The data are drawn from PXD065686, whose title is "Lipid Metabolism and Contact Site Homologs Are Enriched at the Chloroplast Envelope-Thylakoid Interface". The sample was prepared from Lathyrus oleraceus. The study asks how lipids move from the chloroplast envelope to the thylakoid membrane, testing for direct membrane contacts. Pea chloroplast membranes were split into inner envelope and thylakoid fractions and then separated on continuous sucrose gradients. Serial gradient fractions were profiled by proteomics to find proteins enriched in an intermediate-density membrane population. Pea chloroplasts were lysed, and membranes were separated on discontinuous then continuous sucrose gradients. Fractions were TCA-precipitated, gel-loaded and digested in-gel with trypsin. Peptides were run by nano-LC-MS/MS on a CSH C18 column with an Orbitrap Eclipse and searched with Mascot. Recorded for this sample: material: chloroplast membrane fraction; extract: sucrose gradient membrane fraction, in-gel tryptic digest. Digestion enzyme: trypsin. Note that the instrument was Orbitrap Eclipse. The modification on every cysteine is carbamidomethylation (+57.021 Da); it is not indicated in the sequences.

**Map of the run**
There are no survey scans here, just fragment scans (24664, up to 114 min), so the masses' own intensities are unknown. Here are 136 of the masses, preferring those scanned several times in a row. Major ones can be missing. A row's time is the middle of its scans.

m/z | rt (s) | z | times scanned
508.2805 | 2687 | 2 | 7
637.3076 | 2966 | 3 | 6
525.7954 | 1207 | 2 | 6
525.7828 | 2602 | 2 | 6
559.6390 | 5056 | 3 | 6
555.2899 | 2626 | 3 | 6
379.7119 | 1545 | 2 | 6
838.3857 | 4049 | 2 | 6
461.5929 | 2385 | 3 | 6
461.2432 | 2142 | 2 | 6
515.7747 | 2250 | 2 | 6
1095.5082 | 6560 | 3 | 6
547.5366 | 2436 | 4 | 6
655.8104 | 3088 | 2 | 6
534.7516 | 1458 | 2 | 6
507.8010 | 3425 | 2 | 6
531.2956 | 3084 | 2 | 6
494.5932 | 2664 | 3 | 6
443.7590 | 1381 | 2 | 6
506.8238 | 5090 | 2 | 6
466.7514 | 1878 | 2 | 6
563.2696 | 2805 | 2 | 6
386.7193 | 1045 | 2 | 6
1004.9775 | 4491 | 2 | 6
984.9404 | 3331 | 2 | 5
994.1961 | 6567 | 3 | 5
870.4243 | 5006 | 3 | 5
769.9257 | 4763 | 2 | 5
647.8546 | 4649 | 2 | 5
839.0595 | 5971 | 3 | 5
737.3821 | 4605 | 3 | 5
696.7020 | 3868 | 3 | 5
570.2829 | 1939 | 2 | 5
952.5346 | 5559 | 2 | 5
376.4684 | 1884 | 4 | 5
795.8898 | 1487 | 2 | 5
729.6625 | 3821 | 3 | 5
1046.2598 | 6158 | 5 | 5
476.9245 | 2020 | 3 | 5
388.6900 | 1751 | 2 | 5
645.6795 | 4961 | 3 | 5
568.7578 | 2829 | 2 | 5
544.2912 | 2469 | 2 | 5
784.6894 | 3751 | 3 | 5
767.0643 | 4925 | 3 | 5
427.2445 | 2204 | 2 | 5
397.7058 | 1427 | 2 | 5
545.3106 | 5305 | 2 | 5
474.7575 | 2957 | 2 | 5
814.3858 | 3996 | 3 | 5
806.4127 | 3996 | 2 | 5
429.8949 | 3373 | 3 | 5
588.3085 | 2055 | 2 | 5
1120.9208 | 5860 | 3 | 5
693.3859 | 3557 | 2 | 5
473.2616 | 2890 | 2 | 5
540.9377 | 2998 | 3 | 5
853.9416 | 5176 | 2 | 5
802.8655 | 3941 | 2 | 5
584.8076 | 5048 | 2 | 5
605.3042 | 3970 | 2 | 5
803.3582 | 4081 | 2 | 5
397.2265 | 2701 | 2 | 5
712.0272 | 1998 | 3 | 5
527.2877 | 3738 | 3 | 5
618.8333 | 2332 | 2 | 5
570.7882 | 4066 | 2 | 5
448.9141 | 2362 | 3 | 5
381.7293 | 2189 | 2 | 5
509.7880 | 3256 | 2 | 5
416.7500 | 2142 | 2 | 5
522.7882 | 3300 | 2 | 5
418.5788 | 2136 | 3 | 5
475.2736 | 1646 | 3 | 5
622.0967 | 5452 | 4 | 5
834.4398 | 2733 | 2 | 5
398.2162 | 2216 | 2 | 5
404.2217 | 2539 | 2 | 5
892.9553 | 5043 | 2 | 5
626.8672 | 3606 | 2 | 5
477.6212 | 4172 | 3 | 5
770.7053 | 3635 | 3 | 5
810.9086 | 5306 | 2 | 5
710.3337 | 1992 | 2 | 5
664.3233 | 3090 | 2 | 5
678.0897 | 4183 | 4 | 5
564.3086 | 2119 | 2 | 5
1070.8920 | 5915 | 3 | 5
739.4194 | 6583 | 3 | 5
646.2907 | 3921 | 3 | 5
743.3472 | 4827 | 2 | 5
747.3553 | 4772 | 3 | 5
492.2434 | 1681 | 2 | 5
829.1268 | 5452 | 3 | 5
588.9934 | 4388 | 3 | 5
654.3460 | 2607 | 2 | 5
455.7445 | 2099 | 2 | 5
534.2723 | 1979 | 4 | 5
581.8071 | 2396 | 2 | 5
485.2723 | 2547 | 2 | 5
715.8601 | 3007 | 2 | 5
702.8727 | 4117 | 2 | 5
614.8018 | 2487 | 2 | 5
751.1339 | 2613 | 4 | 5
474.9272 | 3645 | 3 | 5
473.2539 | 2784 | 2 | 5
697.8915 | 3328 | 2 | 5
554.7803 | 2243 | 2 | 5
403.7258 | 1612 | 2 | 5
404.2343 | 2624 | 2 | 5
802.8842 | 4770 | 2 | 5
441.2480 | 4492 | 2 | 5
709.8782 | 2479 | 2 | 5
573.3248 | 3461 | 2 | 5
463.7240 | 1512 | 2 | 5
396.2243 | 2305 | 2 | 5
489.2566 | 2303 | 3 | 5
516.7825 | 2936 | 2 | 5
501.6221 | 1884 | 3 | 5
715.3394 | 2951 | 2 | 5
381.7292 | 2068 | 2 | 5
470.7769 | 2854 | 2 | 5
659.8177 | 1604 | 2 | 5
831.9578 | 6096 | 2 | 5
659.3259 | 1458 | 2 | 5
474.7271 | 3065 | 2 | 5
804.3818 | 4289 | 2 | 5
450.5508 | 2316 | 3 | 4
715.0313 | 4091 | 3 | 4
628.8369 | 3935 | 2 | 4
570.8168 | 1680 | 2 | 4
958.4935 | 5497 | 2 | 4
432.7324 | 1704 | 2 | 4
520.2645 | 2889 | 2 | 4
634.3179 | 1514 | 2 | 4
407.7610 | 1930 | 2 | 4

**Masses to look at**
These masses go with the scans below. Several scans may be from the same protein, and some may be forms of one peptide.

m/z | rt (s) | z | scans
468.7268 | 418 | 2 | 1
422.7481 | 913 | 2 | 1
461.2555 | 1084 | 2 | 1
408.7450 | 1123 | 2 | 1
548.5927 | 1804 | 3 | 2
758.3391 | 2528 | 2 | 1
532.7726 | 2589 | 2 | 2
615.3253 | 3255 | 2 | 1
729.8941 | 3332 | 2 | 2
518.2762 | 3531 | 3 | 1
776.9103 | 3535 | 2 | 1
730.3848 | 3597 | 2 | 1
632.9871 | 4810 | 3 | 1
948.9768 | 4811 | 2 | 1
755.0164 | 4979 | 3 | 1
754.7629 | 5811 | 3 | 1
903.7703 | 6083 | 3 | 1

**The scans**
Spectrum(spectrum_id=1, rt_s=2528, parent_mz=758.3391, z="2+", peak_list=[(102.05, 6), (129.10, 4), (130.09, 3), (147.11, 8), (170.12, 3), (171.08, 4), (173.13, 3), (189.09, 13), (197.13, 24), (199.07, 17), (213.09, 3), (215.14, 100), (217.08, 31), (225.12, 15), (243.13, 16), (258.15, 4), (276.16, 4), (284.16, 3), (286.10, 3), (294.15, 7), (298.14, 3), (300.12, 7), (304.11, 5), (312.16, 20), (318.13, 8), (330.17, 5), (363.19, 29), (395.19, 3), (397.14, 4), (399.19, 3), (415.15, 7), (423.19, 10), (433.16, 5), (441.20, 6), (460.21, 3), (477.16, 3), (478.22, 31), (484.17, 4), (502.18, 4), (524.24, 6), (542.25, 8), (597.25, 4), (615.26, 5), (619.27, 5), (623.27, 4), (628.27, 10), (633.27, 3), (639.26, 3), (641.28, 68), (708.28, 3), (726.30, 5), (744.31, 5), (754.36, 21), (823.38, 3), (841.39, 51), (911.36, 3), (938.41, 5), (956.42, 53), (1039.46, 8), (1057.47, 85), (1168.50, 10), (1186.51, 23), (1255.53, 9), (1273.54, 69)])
Interpretation: ELSETDSIYDSEK
Assignment confidence: secure
Alternatives: none close
Protein: RuBisCO large subunit-binding protein subunit alpha, chloroplastic (P08926)
Interpreted peaks:
| m/z | ion |
|---|---|
| 147.11 | y1 |
| 276.16 | y2 |
| 363.19 | y3 |
| 478.22 | y4 |
| 641.28 | y5 |
| 754.36 | y6 |
| 841.39 | y7 |
| 956.42 | y8 |
| 1057.47 | y9 |
| 1186.51 | y10 |
| 1273.54 | y11 |
| 243.13 | b2 |
| 330.17 | b3 |
| 129.10 | y1-H2O |
| 130.09 | y1-NH3 |
| 258.15 | y2-H2O |
| 460.21 | y4-H2O |
| 623.27 | y5-H2O |
| 823.38 | y7-H2O |
| 938.41 | y8-H2O |
| 1039.46 | y9-H2O |
| 1168.50 | y10-H2O |
| 1255.53 | y11-H2O |
| 628.27 | y11-H2O²⁺ |
| 225.12 | b2-H2O |
| 312.16 | b3-H2O |
| 441.20 | b4-H2O |
| 542.25 | b5-H2O |
| 744.31 | b7-H2O |
| 102.05 | a1 |
| 215.14 | a2 |
| 189.09 | internal SE-CO |
| 199.07 | internal SE-H2O |
| 217.08 | internal SE |
| 286.10 | internal TDS-H2O |
| 300.12 | internal SET-H2O |
| 304.11 | internal TDS |
| 318.13 | internal SET |
| 433.16 | internal SETD |

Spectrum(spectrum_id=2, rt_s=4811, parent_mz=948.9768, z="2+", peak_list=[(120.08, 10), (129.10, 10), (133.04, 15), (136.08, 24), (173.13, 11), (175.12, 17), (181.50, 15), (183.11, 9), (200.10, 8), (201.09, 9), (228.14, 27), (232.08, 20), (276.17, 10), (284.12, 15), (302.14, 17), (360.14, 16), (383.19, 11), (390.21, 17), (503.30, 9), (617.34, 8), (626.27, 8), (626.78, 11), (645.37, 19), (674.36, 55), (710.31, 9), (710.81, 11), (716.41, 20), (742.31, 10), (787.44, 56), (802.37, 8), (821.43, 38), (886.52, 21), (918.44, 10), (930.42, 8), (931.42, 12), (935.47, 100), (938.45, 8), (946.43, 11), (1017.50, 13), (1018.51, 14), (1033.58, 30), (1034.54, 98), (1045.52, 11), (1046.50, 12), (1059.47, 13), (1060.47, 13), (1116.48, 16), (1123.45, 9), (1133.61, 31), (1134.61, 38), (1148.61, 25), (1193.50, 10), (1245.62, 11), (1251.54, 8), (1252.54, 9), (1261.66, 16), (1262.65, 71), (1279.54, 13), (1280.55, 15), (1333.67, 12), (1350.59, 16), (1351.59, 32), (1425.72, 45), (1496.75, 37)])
Interpretation: AETVAYNDFVAAGSLAAAR
Assignment confidence: secure
Alternatives: none close
Protein: Obg-like ATPase 1 (KIW84_044067, A0A9D5ASJ5)
Interpreted peaks:
| m/z | ion |
|---|---|
| 175.12 | y1 |
| 645.37 | y7 |
| 716.41 | y8 |
| 787.44 | y9 |
| 886.52 | y10 |
| 1033.58 | y11 |
| 1148.61 | y12 |
| 1262.65 | y13 |
| 1425.72 | y14 |
| 1496.75 | y15 |
| 201.09 | b2 |
| 302.14 | b3 |
| 1245.62 | y13-NH3 |
| 284.12 | b3-H2O |
| 383.19 | b4-H2O |
| 200.10 | internal AAG |
| 120.08 | F immonium |
| 136.08 | Y immonium |
Looks chimeric with: VQSWYHEEGYACAQVVNFGNLNTR, charge 3, m/z 948.11; its peaks: b2 228.14, y2 276.17, y3 390.21, y4 503.30, y6 674.36, y7 821.43, b7 930.42, y8 935.47, y9 1034.54, b9 1116.48, y10 1133.61, y11 1261.66, b10 1279.54, b11 1350.59

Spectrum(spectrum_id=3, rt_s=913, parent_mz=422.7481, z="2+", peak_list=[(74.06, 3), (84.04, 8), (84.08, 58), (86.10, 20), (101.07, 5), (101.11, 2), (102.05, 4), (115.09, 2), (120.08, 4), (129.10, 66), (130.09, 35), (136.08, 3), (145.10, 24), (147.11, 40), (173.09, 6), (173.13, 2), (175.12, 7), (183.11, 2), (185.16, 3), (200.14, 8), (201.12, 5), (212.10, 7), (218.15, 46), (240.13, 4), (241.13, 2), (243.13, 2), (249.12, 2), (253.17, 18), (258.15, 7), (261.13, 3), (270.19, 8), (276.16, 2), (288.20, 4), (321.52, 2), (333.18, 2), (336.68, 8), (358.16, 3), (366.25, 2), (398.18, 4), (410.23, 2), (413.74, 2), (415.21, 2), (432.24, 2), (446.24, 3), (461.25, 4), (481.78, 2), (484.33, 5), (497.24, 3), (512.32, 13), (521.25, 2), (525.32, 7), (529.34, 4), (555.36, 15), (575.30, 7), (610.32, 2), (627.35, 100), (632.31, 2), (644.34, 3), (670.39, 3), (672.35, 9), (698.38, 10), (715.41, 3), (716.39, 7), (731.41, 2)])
Interpretation: LRIEDAK
Assignment confidence: secure
Alternatives: none close
Protein: RuBisCO large subunit-binding protein subunit alpha, chloroplastic (P08926)
Interpreted peaks:
| m/z | ion |
|---|---|
| 147.11 | y1 |
| 218.15 | y2 |
| 333.18 | y3 |
| 731.41 | y6 |
| 270.19 | b2 |
| 512.32 | b4 |
| 627.35 | b5 |
| 698.38 | b6 |
| 129.10 | y1-H2O |
| 130.09 | y1-NH3 |
| 200.14 | y2-H2O |
| 201.12 | y2-NH3 |
| 253.17 | b2-NH3 |
| 366.25 | b3-NH3 |
| 610.32 | b5-NH3 |
| 484.33 | a4 |
| 670.39 | a6 |
| 413.74 | prec-H2O²⁺ |
| 243.13 | internal IE |
| 358.16 | internal IED |
| 84.04 | E-H2O immonium |
| 84.08 | K-NH3 immonium |
| 86.10 | L/I immonium |
| 101.11 | K immonium |
| 102.05 | E immonium |

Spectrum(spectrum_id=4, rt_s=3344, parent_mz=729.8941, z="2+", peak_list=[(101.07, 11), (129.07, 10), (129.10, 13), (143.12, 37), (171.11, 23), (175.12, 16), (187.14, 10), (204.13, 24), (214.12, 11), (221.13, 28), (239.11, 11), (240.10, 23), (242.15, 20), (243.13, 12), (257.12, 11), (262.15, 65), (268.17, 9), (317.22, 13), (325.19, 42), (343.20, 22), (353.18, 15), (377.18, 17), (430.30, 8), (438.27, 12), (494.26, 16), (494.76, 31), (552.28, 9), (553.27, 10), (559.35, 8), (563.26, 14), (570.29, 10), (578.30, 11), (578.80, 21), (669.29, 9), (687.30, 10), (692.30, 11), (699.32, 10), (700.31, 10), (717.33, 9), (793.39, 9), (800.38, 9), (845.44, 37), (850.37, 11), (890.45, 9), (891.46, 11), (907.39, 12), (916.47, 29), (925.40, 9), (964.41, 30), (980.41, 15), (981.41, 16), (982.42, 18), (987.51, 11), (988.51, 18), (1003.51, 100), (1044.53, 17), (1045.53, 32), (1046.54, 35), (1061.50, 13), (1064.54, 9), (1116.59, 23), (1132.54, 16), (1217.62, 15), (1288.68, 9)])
Interpretation: AVATISAGNDELIGK
Assignment confidence: secure
Alternatives: none close
Protein: RuBisCO large subunit-binding protein subunit alpha, chloroplastic (P08926)
Interpreted peaks:
| m/z | ion |
|---|---|
| 204.13 | y2 |
| 317.22 | y3 |
| 430.30 | y4 |
| 559.35 | y5 |
| 845.44 | y8 |
| 916.47 | y9 |
| 1003.51 | y10 |
| 1116.59 | y11 |
| 1288.68 | y13 |
| 171.11 | b2 |
| 242.15 | b3 |
| 343.20 | b4 |
| 129.10 | y1-H2O |
| 325.19 | b4-H2O |
| 438.27 | b5-H2O |
| 143.12 | a2 |

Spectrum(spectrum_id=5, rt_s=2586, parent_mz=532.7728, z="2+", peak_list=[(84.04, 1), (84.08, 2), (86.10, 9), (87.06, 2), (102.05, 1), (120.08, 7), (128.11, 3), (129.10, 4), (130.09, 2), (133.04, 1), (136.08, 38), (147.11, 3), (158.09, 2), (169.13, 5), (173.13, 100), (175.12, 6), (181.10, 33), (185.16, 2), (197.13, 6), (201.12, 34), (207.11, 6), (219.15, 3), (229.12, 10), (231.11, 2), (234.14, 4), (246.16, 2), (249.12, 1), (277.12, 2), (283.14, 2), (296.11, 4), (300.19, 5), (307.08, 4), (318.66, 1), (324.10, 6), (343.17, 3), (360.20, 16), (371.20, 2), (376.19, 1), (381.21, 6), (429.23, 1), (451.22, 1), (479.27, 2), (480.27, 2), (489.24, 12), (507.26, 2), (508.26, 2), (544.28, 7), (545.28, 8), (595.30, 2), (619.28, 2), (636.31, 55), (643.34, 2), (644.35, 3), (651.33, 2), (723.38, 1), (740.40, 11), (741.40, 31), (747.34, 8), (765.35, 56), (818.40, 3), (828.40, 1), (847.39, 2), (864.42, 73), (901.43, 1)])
Interpretation: SIVEFENAR
Assignment confidence: secure
Alternatives: none close
Protein: RuBisCO large subunit-binding protein subunit alpha, chloroplastic (P08926)
Interpreted peaks:
| m/z | ion |
|---|---|
| 175.12 | y1 |
| 246.16 | y2 |
| 360.20 | y3 |
| 489.24 | y4 |
| 636.31 | y5 |
| 318.66 | y5²⁺ |
| 765.35 | y6 |
| 864.42 | y7 |
| 201.12 | b2 |
| 300.19 | b3 |
| 429.23 | b4 |
| 158.09 | y1-NH3 |
| 343.17 | y3-NH3 |
| 619.28 | y5-NH3 |
| 747.34 | y6-H2O |
| 847.39 | y7-NH3 |
| 173.13 | a2 |
| 229.12 | internal VE |
| 249.12 | internal EF-CO |
| 277.12 | internal EF |
| 376.19 | internal VEF |
| 84.04 | E-H2O immonium |
| 86.10 | L/I immonium |
| 87.06 | N immonium |
| 102.05 | E immonium |
| 120.08 | F immonium |
Looks chimeric with: YCPVYFSK, charge 2, m/z 532.25; its peaks: y1 147.11, y2 234.14, b2 324.10, y3 381.21, y4 544.28, y5 643.34, y6 740.40

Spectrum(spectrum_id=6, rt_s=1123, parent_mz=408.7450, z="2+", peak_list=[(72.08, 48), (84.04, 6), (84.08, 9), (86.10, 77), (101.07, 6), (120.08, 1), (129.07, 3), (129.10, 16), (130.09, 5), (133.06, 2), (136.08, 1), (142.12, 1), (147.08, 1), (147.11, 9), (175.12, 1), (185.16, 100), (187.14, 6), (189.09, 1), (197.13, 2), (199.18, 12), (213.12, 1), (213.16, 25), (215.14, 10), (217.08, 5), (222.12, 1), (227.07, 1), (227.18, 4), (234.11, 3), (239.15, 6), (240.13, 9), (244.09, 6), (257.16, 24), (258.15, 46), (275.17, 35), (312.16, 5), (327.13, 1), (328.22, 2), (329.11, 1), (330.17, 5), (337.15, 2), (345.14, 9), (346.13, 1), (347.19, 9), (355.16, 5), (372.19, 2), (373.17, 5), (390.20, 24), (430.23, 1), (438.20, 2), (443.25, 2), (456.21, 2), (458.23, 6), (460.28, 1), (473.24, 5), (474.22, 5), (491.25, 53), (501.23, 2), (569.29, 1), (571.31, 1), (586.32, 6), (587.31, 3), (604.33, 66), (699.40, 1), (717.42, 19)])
Interpretation: VLITDQK
Assignment confidence: secure
Alternatives: none close
Protein: RuBisCO large subunit-binding protein subunit alpha, chloroplastic (P08926)
Interpreted peaks:
| m/z | ion |
|---|---|
| 147.11 | y1 |
| 275.17 | y2 |
| 390.20 | y3 |
| 491.25 | y4 |
| 604.33 | y5 |
| 717.42 | y6 |
| 213.16 | b2 |
| 129.10 | y1-H2O |
| 130.09 | y1-NH3 |
| 257.16 | y2-H2O |
| 258.15 | y2-NH3 |
| 372.19 | y3-H2O |
| 373.17 | y3-NH3 |
| 473.24 | y4-H2O |
| 474.22 | y4-NH3 |
| 586.32 | y5-H2O |
| 587.31 | y5-NH3 |
| 699.40 | y6-H2O |
| 185.16 | a2 |
| 187.14 | internal IT-CO |
| 189.09 | internal TD-CO |
| 197.13 | internal IT-H2O |
| 199.18 | internal LI-CO |
| 215.14 | internal IT |
| 217.08 | internal TD |
| 227.18 | internal LI |
| 244.09 | internal DQ |
| 312.16 | internal ITD-H2O |
| 327.13 | internal TDQ-H2O |
| 328.22 | internal LIT |
| 330.17 | internal ITD |
| 345.14 | internal TDQ |
| 443.25 | internal LITD |
| 458.23 | internal ITDQ |
| 72.08 | V immonium |
| 84.04 | Q-NH3 immonium |
| 84.08 | K-NH3 immonium |
| 86.10 | L/I immonium |
| 101.07 | Q immonium |

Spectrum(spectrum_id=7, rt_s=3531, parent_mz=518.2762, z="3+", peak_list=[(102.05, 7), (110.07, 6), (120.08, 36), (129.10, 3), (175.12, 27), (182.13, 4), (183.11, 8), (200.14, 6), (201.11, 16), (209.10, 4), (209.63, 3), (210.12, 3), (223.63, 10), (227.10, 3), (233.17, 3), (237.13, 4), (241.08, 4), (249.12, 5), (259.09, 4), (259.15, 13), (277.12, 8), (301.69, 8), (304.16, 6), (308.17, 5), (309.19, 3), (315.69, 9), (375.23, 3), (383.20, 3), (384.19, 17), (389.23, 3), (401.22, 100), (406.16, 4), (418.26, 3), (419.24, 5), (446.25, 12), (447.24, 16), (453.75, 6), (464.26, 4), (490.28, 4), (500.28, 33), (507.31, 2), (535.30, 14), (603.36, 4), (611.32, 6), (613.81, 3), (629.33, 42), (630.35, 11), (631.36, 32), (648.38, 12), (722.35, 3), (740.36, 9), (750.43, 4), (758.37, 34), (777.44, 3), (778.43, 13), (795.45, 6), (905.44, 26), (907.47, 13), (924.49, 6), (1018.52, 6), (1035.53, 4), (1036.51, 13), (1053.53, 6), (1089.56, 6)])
Interpretation: QVVHALFEEVPER
Assignment confidence: secure
Alternatives: none close
Protein: Large ribosomal subunit protein bL17c (KIW84_054175, A0A9D5AH55)
Interpreted peaks:
| m/z | ion |
|---|---|
| 175.12 | y1 |
| 304.16 | y2 |
| 401.22 | y3 |
| 201.11 | y3²⁺ |
| 500.28 | y4 |
| 629.33 | y5 |
| 758.37 | y6 |
| 905.44 | y7 |
| 1018.52 | y8 |
| 1089.56 | y9 |
| 613.81 | y10²⁺ |
| 464.26 | b4 |
| 535.30 | b5 |
| 648.38 | b6 |
| 795.45 | b7 |
| 924.49 | b8 |
| 1053.53 | b9 |
| 383.20 | y3-H2O |
| 384.19 | y3-NH3 |
| 611.32 | y5-H2O |
| 740.36 | y6-H2O |
| 210.12 | b2-H2O |
| 309.19 | b3-H2O |
| 446.25 | b4-H2O |
| 447.24 | b4-NH3 |
| 223.63 | b4-H2O²⁺ |
| 259.15 | b5-H2O²⁺ |
| 631.36 | b6-NH3 |
| 315.69 | b6-H2O²⁺ |
| 777.44 | b7-H2O |
| 778.43 | b7-NH3 |
| 389.23 | b7-H2O²⁺ |
| 907.47 | b8-NH3 |
| 453.75 | b8-H2O²⁺ |
| 1035.53 | b9-H2O |
| 1036.51 | b9-NH3 |
| 200.14 | a2 |
| 507.31 | a5 |
| 209.10 | internal HA |
| 227.10 | internal PE |
| 237.13 | internal VH |
| 241.08 | internal EE-H2O |
| 249.12 | internal FE-CO |
| 259.09 | internal EE |
| 277.12 | internal FE |
| 308.17 | internal VHA |
| 406.16 | internal FEE |
| 102.05 | E immonium |
| 110.07 | H immonium |
| 120.08 | F immonium |

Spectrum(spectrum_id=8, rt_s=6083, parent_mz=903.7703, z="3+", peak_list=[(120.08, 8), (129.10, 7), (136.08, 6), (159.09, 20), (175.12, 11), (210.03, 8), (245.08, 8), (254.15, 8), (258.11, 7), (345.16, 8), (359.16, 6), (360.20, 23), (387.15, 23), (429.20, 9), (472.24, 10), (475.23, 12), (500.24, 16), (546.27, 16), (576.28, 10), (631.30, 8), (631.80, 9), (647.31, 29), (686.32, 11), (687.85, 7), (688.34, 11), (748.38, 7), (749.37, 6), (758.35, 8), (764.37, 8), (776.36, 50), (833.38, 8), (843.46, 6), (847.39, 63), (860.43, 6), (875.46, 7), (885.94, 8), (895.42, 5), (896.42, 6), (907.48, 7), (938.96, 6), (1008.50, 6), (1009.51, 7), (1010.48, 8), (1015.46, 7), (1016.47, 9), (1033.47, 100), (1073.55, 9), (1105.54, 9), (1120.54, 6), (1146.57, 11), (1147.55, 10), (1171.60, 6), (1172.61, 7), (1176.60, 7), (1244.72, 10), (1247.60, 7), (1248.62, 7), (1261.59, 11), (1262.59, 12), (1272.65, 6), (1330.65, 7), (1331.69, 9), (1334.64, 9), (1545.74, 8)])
Interpretation: no reliable match
A peptide near this m/z would explain some peaks: AADEIWFGKDQLSTIWAETADNAR, charge 3, m/z 903.44; its peaks: y1 175.12, b3 258.11, y3 360.20, b4 387.15, y4 475.23, b5 500.24, y5 546.27, y6 647.31, y7 776.36, b7 833.38, y8 847.39, y9 1033.47, y11 1247.60, b11 1261.59, y12 1334.64

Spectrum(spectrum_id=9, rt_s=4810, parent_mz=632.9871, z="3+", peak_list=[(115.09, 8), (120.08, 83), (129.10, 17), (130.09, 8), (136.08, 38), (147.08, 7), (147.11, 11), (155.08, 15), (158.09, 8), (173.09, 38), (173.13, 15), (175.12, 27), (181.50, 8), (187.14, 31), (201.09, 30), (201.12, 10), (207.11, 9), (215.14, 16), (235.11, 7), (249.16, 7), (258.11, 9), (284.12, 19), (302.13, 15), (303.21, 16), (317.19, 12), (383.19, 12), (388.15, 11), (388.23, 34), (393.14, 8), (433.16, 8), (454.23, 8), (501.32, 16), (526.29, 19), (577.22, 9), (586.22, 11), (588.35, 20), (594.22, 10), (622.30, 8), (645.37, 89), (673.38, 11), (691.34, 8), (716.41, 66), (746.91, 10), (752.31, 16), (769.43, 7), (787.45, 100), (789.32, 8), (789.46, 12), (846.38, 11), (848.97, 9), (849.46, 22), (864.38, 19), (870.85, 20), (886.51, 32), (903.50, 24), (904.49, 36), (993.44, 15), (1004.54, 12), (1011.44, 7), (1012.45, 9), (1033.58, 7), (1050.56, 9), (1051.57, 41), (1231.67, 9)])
Same neutral mass as scan 2, in a different charge state and at about the same time. Recurring here: scan 2's b2, b3, y1, y7, y8, y9, y10 and y11.
Interpretation: AETVAYNDFVAAGSLAAAR
Assignment confidence: secure
Alternatives: none close
Protein: Obg-like ATPase 1 (KIW84_044067, A0A9D5ASJ5)
Interpreted peaks:
| m/z | ion |
|---|---|
| 175.12 | y1 |
| 317.19 | y3 |
| 388.23 | y4 |
| 501.32 | y5 |
| 588.35 | y6 |
| 645.37 | y7 |
| 716.41 | y8 |
| 787.45 | y9 |
| 886.51 | y10 |
| 1033.58 | y11 |
| 201.09 | b2 |
| 302.13 | b3 |
| 864.38 | b8 |
| 1011.44 | b9 |
| 158.09 | y1-NH3 |
| 769.43 | y9-H2O |
| 284.12 | b3-H2O |
| 383.19 | b4-H2O |
| 454.23 | b5-H2O |
| 993.44 | b9-H2O |
| 173.09 | a2 |
| 173.13 | internal TV-CO |
| 201.12 | internal TV |
| 207.11 | internal AY-CO |
| 235.11 | internal AY |
| 393.14 | internal YND |
| 120.08 | F immonium |
| 136.08 | Y immonium |

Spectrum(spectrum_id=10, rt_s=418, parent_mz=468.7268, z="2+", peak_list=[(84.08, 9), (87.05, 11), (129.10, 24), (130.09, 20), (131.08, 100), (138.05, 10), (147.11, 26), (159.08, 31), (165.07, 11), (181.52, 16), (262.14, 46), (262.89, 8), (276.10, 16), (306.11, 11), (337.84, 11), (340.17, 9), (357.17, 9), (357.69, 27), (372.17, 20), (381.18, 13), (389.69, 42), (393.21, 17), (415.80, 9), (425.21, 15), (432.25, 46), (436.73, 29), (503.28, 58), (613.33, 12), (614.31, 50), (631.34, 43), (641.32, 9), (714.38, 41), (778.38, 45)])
Interpretation: SAM[Oxidation]QAGIDK
Assignment confidence: secure
Alternatives: none close
Protein: RuBisCO large subunit-binding protein subunit alpha, chloroplastic (P08926)
Interpreted peaks:
| m/z | ion |
|---|---|
| 147.11 | y1 |
| 262.14 | y2 |
| 432.25 | y4 |
| 503.28 | y5 |
| 631.34 | y6 |
| 778.38 | y7 |
| 389.69 | y7²⁺ |
| 425.21 | y8²⁺ |
| 159.08 | b2 |
| 306.11 | b3 |
| 129.10 | y1-H2O |
| 130.09 | y1-NH3 |
| 613.33 | y6-H2O |
| 614.31 | y6-NH3 |
| 714.38 | y7-CH4SO |
| 357.69 | y7-CH4SO²⁺ |
| 381.18 | y7-NH3²⁺ |
| 393.21 | y8-CH4SO²⁺ |
| 131.08 | a2 |
| 436.73 | prec-CH4SO²⁺ |
| 276.10 | internal M[Oxidation]Q |
| 84.08 | K-NH3 immonium |

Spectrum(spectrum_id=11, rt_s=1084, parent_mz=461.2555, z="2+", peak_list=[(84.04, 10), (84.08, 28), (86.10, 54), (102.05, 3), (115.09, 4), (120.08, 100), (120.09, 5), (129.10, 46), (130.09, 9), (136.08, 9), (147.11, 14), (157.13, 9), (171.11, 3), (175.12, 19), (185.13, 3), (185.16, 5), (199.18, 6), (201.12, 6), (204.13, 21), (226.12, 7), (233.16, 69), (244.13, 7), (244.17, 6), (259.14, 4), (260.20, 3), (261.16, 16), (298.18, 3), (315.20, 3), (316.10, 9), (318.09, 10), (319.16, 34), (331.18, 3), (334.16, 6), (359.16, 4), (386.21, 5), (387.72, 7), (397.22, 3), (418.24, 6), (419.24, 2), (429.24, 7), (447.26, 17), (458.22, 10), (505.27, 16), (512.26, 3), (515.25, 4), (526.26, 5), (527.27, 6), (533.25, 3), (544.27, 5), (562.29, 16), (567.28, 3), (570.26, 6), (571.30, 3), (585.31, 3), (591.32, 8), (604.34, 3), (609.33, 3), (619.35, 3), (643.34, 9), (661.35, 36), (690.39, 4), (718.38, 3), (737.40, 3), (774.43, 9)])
Interpretation: FLVDKN[Deamidated]GK
Assignment confidence: secure
Alternatives: none close
Protein: Phospholipid hydroperoxide glutathione peroxidase, chloroplastic (O24296)
Interpreted peaks:
| m/z | ion |
|---|---|
| 147.11 | y1 |
| 204.13 | y2 |
| 319.16 | y3 |
| 447.26 | y4 |
| 562.29 | y5 |
| 661.35 | y6 |
| 331.18 | y6²⁺ |
| 774.43 | y7 |
| 387.72 | y7²⁺ |
| 261.16 | b2 |
| 718.38 | b6 |
| 129.10 | y1-H2O |
| 130.09 | y1-NH3 |
| 544.27 | y5-H2O |
| 643.34 | y6-H2O |
| 233.16 | a2 |
| 690.39 | a6 |
| 244.13 | internal DK |
| 359.16 | internal DKN[Deamidated] |
| 458.22 | internal VDKN[Deamidated] |
| 84.08 | K-NH3 immonium |
| 86.10 | L/I immonium |
| 120.08 | F immonium |

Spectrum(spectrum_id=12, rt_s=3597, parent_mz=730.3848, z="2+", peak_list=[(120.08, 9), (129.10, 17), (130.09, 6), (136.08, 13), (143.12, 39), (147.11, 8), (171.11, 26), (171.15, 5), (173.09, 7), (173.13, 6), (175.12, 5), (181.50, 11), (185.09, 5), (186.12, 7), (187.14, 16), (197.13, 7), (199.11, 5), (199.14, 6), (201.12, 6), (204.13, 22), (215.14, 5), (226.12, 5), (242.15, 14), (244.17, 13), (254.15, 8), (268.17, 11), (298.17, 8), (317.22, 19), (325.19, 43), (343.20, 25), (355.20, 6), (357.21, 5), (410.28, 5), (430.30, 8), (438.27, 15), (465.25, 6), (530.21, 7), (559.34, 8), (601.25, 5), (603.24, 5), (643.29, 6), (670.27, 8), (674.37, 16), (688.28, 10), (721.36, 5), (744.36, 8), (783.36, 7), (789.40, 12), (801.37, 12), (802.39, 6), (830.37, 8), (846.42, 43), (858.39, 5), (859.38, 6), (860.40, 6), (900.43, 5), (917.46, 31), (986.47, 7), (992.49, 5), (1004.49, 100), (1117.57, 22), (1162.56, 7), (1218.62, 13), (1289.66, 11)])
Relative to scan 4, this peptide measures about 0.98 Da heavier. Shared peaks include scan 4's b2, b3, b4, y2, y3, y4 and y5. Shifted by that mass: that scan's y8 to 846.42, y9 to 917.46, y10 to 1004.49, y11 to 1117.57, y13 to 1289.66.
Interpretation: AVATISAGN[Deamidated]DELIGK
Assignment confidence: secure
Alternatives: none close
Protein: RuBisCO large subunit-binding protein subunit alpha, chloroplastic (P08926)
Interpreted peaks:
| m/z | ion |
|---|---|
| 147.11 | y1 |
| 204.13 | y2 |
| 317.22 | y3 |
| 430.30 | y4 |
| 559.34 | y5 |
| 674.37 | y6 |
| 789.40 | y7 |
| 846.42 | y8 |
| 917.46 | y9 |
| 1004.49 | y10 |
| 1117.57 | y11 |
| 1218.62 | y12 |
| 1289.66 | y13 |
| 171.11 | b2 |
| 242.15 | b3 |
| 343.20 | b4 |
| 129.10 | y1-H2O |
| 130.09 | y1-NH3 |
| 186.12 | y2-H2O |
| 900.43 | y9-NH3 |
| 986.47 | y10-H2O |
| 325.19 | b4-H2O |
| 438.27 | b5-H2O |
| 143.12 | a2 |
| 173.09 | internal AT |
| 173.13 | internal IS-CO |
| 187.14 | internal TI-CO |
| 197.13 | internal TI-H2O |
| 201.12 | internal IS |
| 215.14 | internal TI |

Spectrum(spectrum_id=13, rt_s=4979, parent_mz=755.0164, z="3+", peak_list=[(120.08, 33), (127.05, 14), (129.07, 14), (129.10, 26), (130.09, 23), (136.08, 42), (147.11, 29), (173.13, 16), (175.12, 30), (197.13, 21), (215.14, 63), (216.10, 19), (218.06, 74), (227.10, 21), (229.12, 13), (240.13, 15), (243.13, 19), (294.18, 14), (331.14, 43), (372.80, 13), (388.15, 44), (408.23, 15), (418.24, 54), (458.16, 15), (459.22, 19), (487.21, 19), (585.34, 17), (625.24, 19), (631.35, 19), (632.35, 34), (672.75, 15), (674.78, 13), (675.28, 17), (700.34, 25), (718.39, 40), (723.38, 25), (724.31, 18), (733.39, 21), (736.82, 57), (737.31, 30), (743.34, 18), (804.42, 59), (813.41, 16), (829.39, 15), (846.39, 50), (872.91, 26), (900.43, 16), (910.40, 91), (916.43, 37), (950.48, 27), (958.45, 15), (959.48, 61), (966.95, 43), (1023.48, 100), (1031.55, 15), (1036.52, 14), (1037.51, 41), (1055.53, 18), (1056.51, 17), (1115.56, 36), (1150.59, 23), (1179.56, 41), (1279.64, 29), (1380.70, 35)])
Interpretation: CGLTSSNYTELSHLYENFK
Assignment confidence: secure
Alternatives: none close
Protein: Phospholipid hydroperoxide glutathione peroxidase, chloroplastic (O24296)
Interpreted peaks:
| m/z | ion |
|---|---|
| 147.11 | y1 |
| 294.18 | y2 |
| 408.23 | y3 |
| 700.34 | y5 |
| 813.41 | y6 |
| 950.48 | y7 |
| 1037.51 | y8 |
| 1150.59 | y9 |
| 1279.64 | y10 |
| 1380.70 | y11 |
| 829.39 | y13²⁺ |
| 872.91 | y14²⁺ |
| 916.43 | y15²⁺ |
| 966.95 | y16²⁺ |
| 1023.48 | y17²⁺ |
| 218.06 | b2 |
| 331.14 | b3 |
| 129.10 | y1-H2O |
| 130.09 | y1-NH3 |
| 958.45 | y16-NH3²⁺ |
| 120.08 | F immonium |
| 136.08 | Y immonium |

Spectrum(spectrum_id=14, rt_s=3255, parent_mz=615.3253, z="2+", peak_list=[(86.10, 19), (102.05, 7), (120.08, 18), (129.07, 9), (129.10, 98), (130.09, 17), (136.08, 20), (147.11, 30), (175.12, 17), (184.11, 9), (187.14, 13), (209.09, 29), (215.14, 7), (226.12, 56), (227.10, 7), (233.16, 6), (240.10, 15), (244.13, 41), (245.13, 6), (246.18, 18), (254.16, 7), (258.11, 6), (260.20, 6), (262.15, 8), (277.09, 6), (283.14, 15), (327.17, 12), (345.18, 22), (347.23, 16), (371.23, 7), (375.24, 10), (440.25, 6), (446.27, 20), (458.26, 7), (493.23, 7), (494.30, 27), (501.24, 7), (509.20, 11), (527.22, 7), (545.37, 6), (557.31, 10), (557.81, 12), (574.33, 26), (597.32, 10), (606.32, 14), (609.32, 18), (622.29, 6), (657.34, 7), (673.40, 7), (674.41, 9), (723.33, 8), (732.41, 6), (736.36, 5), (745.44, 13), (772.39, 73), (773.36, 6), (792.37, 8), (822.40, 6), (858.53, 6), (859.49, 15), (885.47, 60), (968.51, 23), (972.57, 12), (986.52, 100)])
Interpretation: DKTIYDFTVK
Assignment confidence: secure
Alternatives: none close
Protein: Phospholipid hydroperoxide glutathione peroxidase, chloroplastic (O24296)
Interpreted peaks:
| m/z | ion |
|---|---|
| 147.11 | y1 |
| 246.18 | y2 |
| 347.23 | y3 |
| 494.30 | y4 |
| 609.32 | y5 |
| 772.39 | y6 |
| 885.47 | y7 |
| 986.52 | y8 |
| 557.81 | y9²⁺ |
| 244.13 | b2 |
| 345.18 | b3 |
| 458.26 | b4 |
| 736.36 | b6 |
| 129.10 | y1-H2O |
| 130.09 | y1-NH3 |
| 968.51 | y8-H2O |
| 226.12 | b2-H2O |
| 227.10 | b2-NH3 |
| 327.17 | b3-H2O |
| 440.25 | b4-H2O |
| 606.32 | prec-H2O²⁺ |
| 187.14 | internal TI-CO |
| 215.14 | internal TI |
| 493.23 | internal TIYD |
| 527.22 | internal YDFT |
| 86.10 | L/I immonium |
| 120.08 | F immonium |
| 136.08 | Y immonium |

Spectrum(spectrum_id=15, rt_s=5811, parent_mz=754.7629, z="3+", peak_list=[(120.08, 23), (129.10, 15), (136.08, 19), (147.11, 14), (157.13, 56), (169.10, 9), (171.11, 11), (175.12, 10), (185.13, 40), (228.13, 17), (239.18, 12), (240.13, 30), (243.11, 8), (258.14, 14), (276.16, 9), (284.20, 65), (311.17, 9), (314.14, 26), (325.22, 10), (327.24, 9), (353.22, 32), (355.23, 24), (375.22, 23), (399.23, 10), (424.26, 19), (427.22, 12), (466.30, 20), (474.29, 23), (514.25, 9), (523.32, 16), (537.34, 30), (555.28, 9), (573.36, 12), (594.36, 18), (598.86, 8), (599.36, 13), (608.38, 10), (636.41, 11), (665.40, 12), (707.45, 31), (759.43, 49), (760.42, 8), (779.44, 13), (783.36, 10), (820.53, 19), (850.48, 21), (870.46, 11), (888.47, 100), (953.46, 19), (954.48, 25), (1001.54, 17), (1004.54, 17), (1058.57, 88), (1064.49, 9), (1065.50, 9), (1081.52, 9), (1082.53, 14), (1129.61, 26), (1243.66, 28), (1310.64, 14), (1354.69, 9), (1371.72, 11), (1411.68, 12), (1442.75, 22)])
Interpretation: ALVAPAALIAQNAGIEGEVVVEK
Assignment confidence: secure
Alternatives: none close
Protein: RuBisCO large subunit-binding protein subunit alpha, chloroplastic (P08926)
Interpreted peaks:
| m/z | ion |
|---|---|
| 147.11 | y1 |
| 276.16 | y2 |
| 375.22 | y3 |
| 474.29 | y4 |
| 573.36 | y5 |
| 759.43 | y7 |
| 888.47 | y8 |
| 1001.54 | y9 |
| 1058.57 | y10 |
| 1129.61 | y11 |
| 1243.66 | y12 |
| 1371.72 | y13 |
| 1442.75 | y14 |
| 185.13 | b2 |
| 284.20 | b3 |
| 355.23 | b4 |
| 523.32 | b6 |
| 594.36 | b7 |
| 707.45 | b8 |
| 820.53 | b9 |
| 129.10 | y1-H2O |
| 258.14 | y2-H2O |
| 870.46 | y8-H2O |
| 1354.69 | y13-NH3 |
| 157.13 | a2 |
| 327.24 | a4 |
| 169.10 | internal AP |
| 171.11 | internal VA |
| 240.13 | internal APA |
| 243.11 | internal QN |
| 311.17 | internal APAA |
| 353.22 | internal PAAL |
| 466.30 | internal PAALI |
| 537.34 | internal PAALIA |

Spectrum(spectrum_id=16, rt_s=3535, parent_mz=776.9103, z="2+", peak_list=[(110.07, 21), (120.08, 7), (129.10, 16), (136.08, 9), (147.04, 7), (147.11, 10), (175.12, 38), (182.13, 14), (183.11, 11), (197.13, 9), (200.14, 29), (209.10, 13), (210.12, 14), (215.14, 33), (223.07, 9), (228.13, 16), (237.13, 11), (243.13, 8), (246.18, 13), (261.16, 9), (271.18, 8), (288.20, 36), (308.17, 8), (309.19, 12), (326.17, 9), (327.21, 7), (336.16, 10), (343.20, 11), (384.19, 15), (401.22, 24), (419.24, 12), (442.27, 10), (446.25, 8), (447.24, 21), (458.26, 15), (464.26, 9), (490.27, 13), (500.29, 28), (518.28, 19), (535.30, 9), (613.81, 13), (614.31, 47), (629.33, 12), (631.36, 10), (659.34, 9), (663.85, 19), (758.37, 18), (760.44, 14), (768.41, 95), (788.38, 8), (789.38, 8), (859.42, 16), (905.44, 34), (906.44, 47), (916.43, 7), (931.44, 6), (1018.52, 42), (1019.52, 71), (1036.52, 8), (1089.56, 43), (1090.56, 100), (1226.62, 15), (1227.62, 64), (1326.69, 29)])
The same neutral mass as scan 7, in a different charge state and at about the same time. Shared peaks include that scan's y3, y4, y5, y6, y7, y8, y9 and y10²⁺.
Interpretation: QVVHALFEEVPER
Assignment confidence: secure
Alternatives: none close
Protein: Large ribosomal subunit protein bL17c (KIW84_054175, A0A9D5AH55)
Interpreted peaks:
| m/z | ion |
|---|---|
| 175.12 | y1 |
| 401.22 | y3 |
| 500.29 | y4 |
| 629.33 | y5 |
| 758.37 | y6 |
| 905.44 | y7 |
| 1018.52 | y8 |
| 1089.56 | y9 |
| 1226.62 | y10 |
| 613.81 | y10²⁺ |
| 228.13 | b2 |
| 327.21 | b3 |
| 464.26 | b4 |
| 535.30 | b5 |
| 384.19 | y3-NH3 |
| 210.12 | b2-H2O |
| 309.19 | b3-H2O |
| 446.25 | b4-H2O |
| 447.24 | b4-NH3 |
| 518.28 | b5-NH3 |
| 631.36 | b6-NH3 |
| 1036.52 | b9-NH3 |
| 200.14 | a2 |
| 768.41 | prec-NH3²⁺ |
| 197.13 | internal VP |
| 209.10 | internal HA |
| 237.13 | internal VH |
| 261.16 | internal LF |
| 308.17 | internal VHA |
| 326.17 | internal EVP |
| 110.07 | H immonium |
| 120.08 | F immonium |

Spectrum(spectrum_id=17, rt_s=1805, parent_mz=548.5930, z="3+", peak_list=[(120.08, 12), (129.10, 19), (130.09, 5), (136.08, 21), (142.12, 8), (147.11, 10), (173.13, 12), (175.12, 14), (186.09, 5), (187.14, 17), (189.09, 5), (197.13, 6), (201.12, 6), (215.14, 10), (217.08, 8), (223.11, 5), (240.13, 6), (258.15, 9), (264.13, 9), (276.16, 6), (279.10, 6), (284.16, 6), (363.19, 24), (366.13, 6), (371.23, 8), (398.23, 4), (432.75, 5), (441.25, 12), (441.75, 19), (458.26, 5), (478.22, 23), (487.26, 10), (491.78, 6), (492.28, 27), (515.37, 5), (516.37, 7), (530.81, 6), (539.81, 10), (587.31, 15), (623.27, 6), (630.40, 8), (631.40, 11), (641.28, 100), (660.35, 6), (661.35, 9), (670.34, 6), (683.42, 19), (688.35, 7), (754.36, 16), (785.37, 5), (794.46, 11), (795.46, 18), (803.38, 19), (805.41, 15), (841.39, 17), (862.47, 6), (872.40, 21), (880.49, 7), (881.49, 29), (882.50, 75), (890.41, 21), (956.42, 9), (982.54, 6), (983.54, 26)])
Relative to scan 1, this peptide measures about 128.09 Da heavier. Shared peaks include that scan's y1, y2, y3, y4, y5, y6, y7 and y8. Shifted by that mass: that scan's b2 to 371.23 (b3 here), b3 to 458.26 (b4 here).
Interpretation: KELSETDSIYDSEK
Assignment confidence: secure
Alternatives: none close
Protein: RuBisCO large subunit-binding protein subunit alpha, chloroplastic (P08926)
Interpreted peaks:
| m/z | ion |
|---|---|
| 147.11 | y1 |
| 276.16 | y2 |
| 363.19 | y3 |
| 478.22 | y4 |
| 641.28 | y5 |
| 754.36 | y6 |
| 841.39 | y7 |
| 956.42 | y8 |
| 258.15 | b2 |
| 371.23 | b3 |
| 458.26 | b4 |
| 587.31 | b5 |
| 688.35 | b6 |
| 803.38 | b7 |
| 890.41 | b8 |
| 129.10 | y1-H2O |
| 130.09 | y1-NH3 |
| 623.27 | y5-H2O |
| 240.13 | b2-H2O |
| 670.34 | b6-H2O |
| 785.37 | b7-H2O |
| 872.40 | b8-H2O |
| 173.13 | internal LS-CO |
| 189.09 | internal SE-CO |
| 201.12 | internal LS |
| 217.08 | internal SE |
| 279.10 | internal YD |
| 366.13 | internal YDS |
| 136.08 | Y immonium |

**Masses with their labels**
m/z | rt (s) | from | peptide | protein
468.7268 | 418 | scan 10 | SAM[Oxidation]QAGIDK | RuBisCO large subunit-binding protein subunit alpha, chloroplastic (P08926)
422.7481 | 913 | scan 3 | LRIEDAK | RuBisCO large subunit-binding protein subunit alpha, chloroplastic (P08926)
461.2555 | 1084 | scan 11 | FLVDKN[Deamidated]GK | Phospholipid hydroperoxide glutathione peroxidase, chloroplastic (O24296)
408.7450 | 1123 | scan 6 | VLITDQK | RuBisCO large subunit-binding protein subunit alpha, chloroplastic (P08926)
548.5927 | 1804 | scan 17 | KELSETDSIYDSEK | RuBisCO large subunit-binding protein subunit alpha, chloroplastic (P08926)
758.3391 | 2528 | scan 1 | ELSETDSIYDSEK | RuBisCO large subunit-binding protein subunit alpha, chloroplastic (P08926)
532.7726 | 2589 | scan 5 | SIVEFENAR | RuBisCO large subunit-binding protein subunit alpha, chloroplastic (P08926)
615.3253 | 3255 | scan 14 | DKTIYDFTVK | Phospholipid hydroperoxide glutathione peroxidase, chloroplastic (O24296)
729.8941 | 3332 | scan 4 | AVATISAGNDELIGK | RuBisCO large subunit-binding protein subunit alpha, chloroplastic (P08926)
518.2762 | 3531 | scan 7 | QVVHALFEEVPER | Large ribosomal subunit protein bL17c (A0A9D5AH55)
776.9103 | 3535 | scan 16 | QVVHALFEEVPER | Large ribosomal subunit protein bL17c (A0A9D5AH55)
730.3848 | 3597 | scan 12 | AVATISAGN[Deamidated]DELIGK | RuBisCO large subunit-binding protein subunit alpha, chloroplastic (P08926)
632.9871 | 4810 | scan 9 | AETVAYNDFVAAGSLAAAR | Obg-like ATPase 1 (A0A9D5ASJ5)
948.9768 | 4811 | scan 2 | AETVAYNDFVAAGSLAAAR | Obg-like ATPase 1 (A0A9D5ASJ5)
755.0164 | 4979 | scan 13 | CGLTSSNYTELSHLYENFK | Phospholipid hydroperoxide glutathione peroxidase, chloroplastic (O24296)
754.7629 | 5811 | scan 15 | ALVAPAALIAQNAGIEGEVVVEK | RuBisCO large subunit-binding protein subunit alpha, chloroplastic (P08926)
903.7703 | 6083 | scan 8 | unassigned | -

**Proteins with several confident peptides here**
- Scans 1, 3, 4, 5, 6, 10, 12, 15 and 17: 8 peptides of RuBisCO large subunit-binding protein subunit alpha, chloroplastic (P08926). These scans cover residues 60-68, 191-205, 256-271, 396-409, 439-445 and 493-515 of its 587 residues.
- Scans 11, 13 and 14: 3 peptides of Phospholipid hydroperoxide glutathione peroxidase, chloroplastic (O24296). These scans cover residues 76-85, 111-129 and 205-212 of its 236 residues.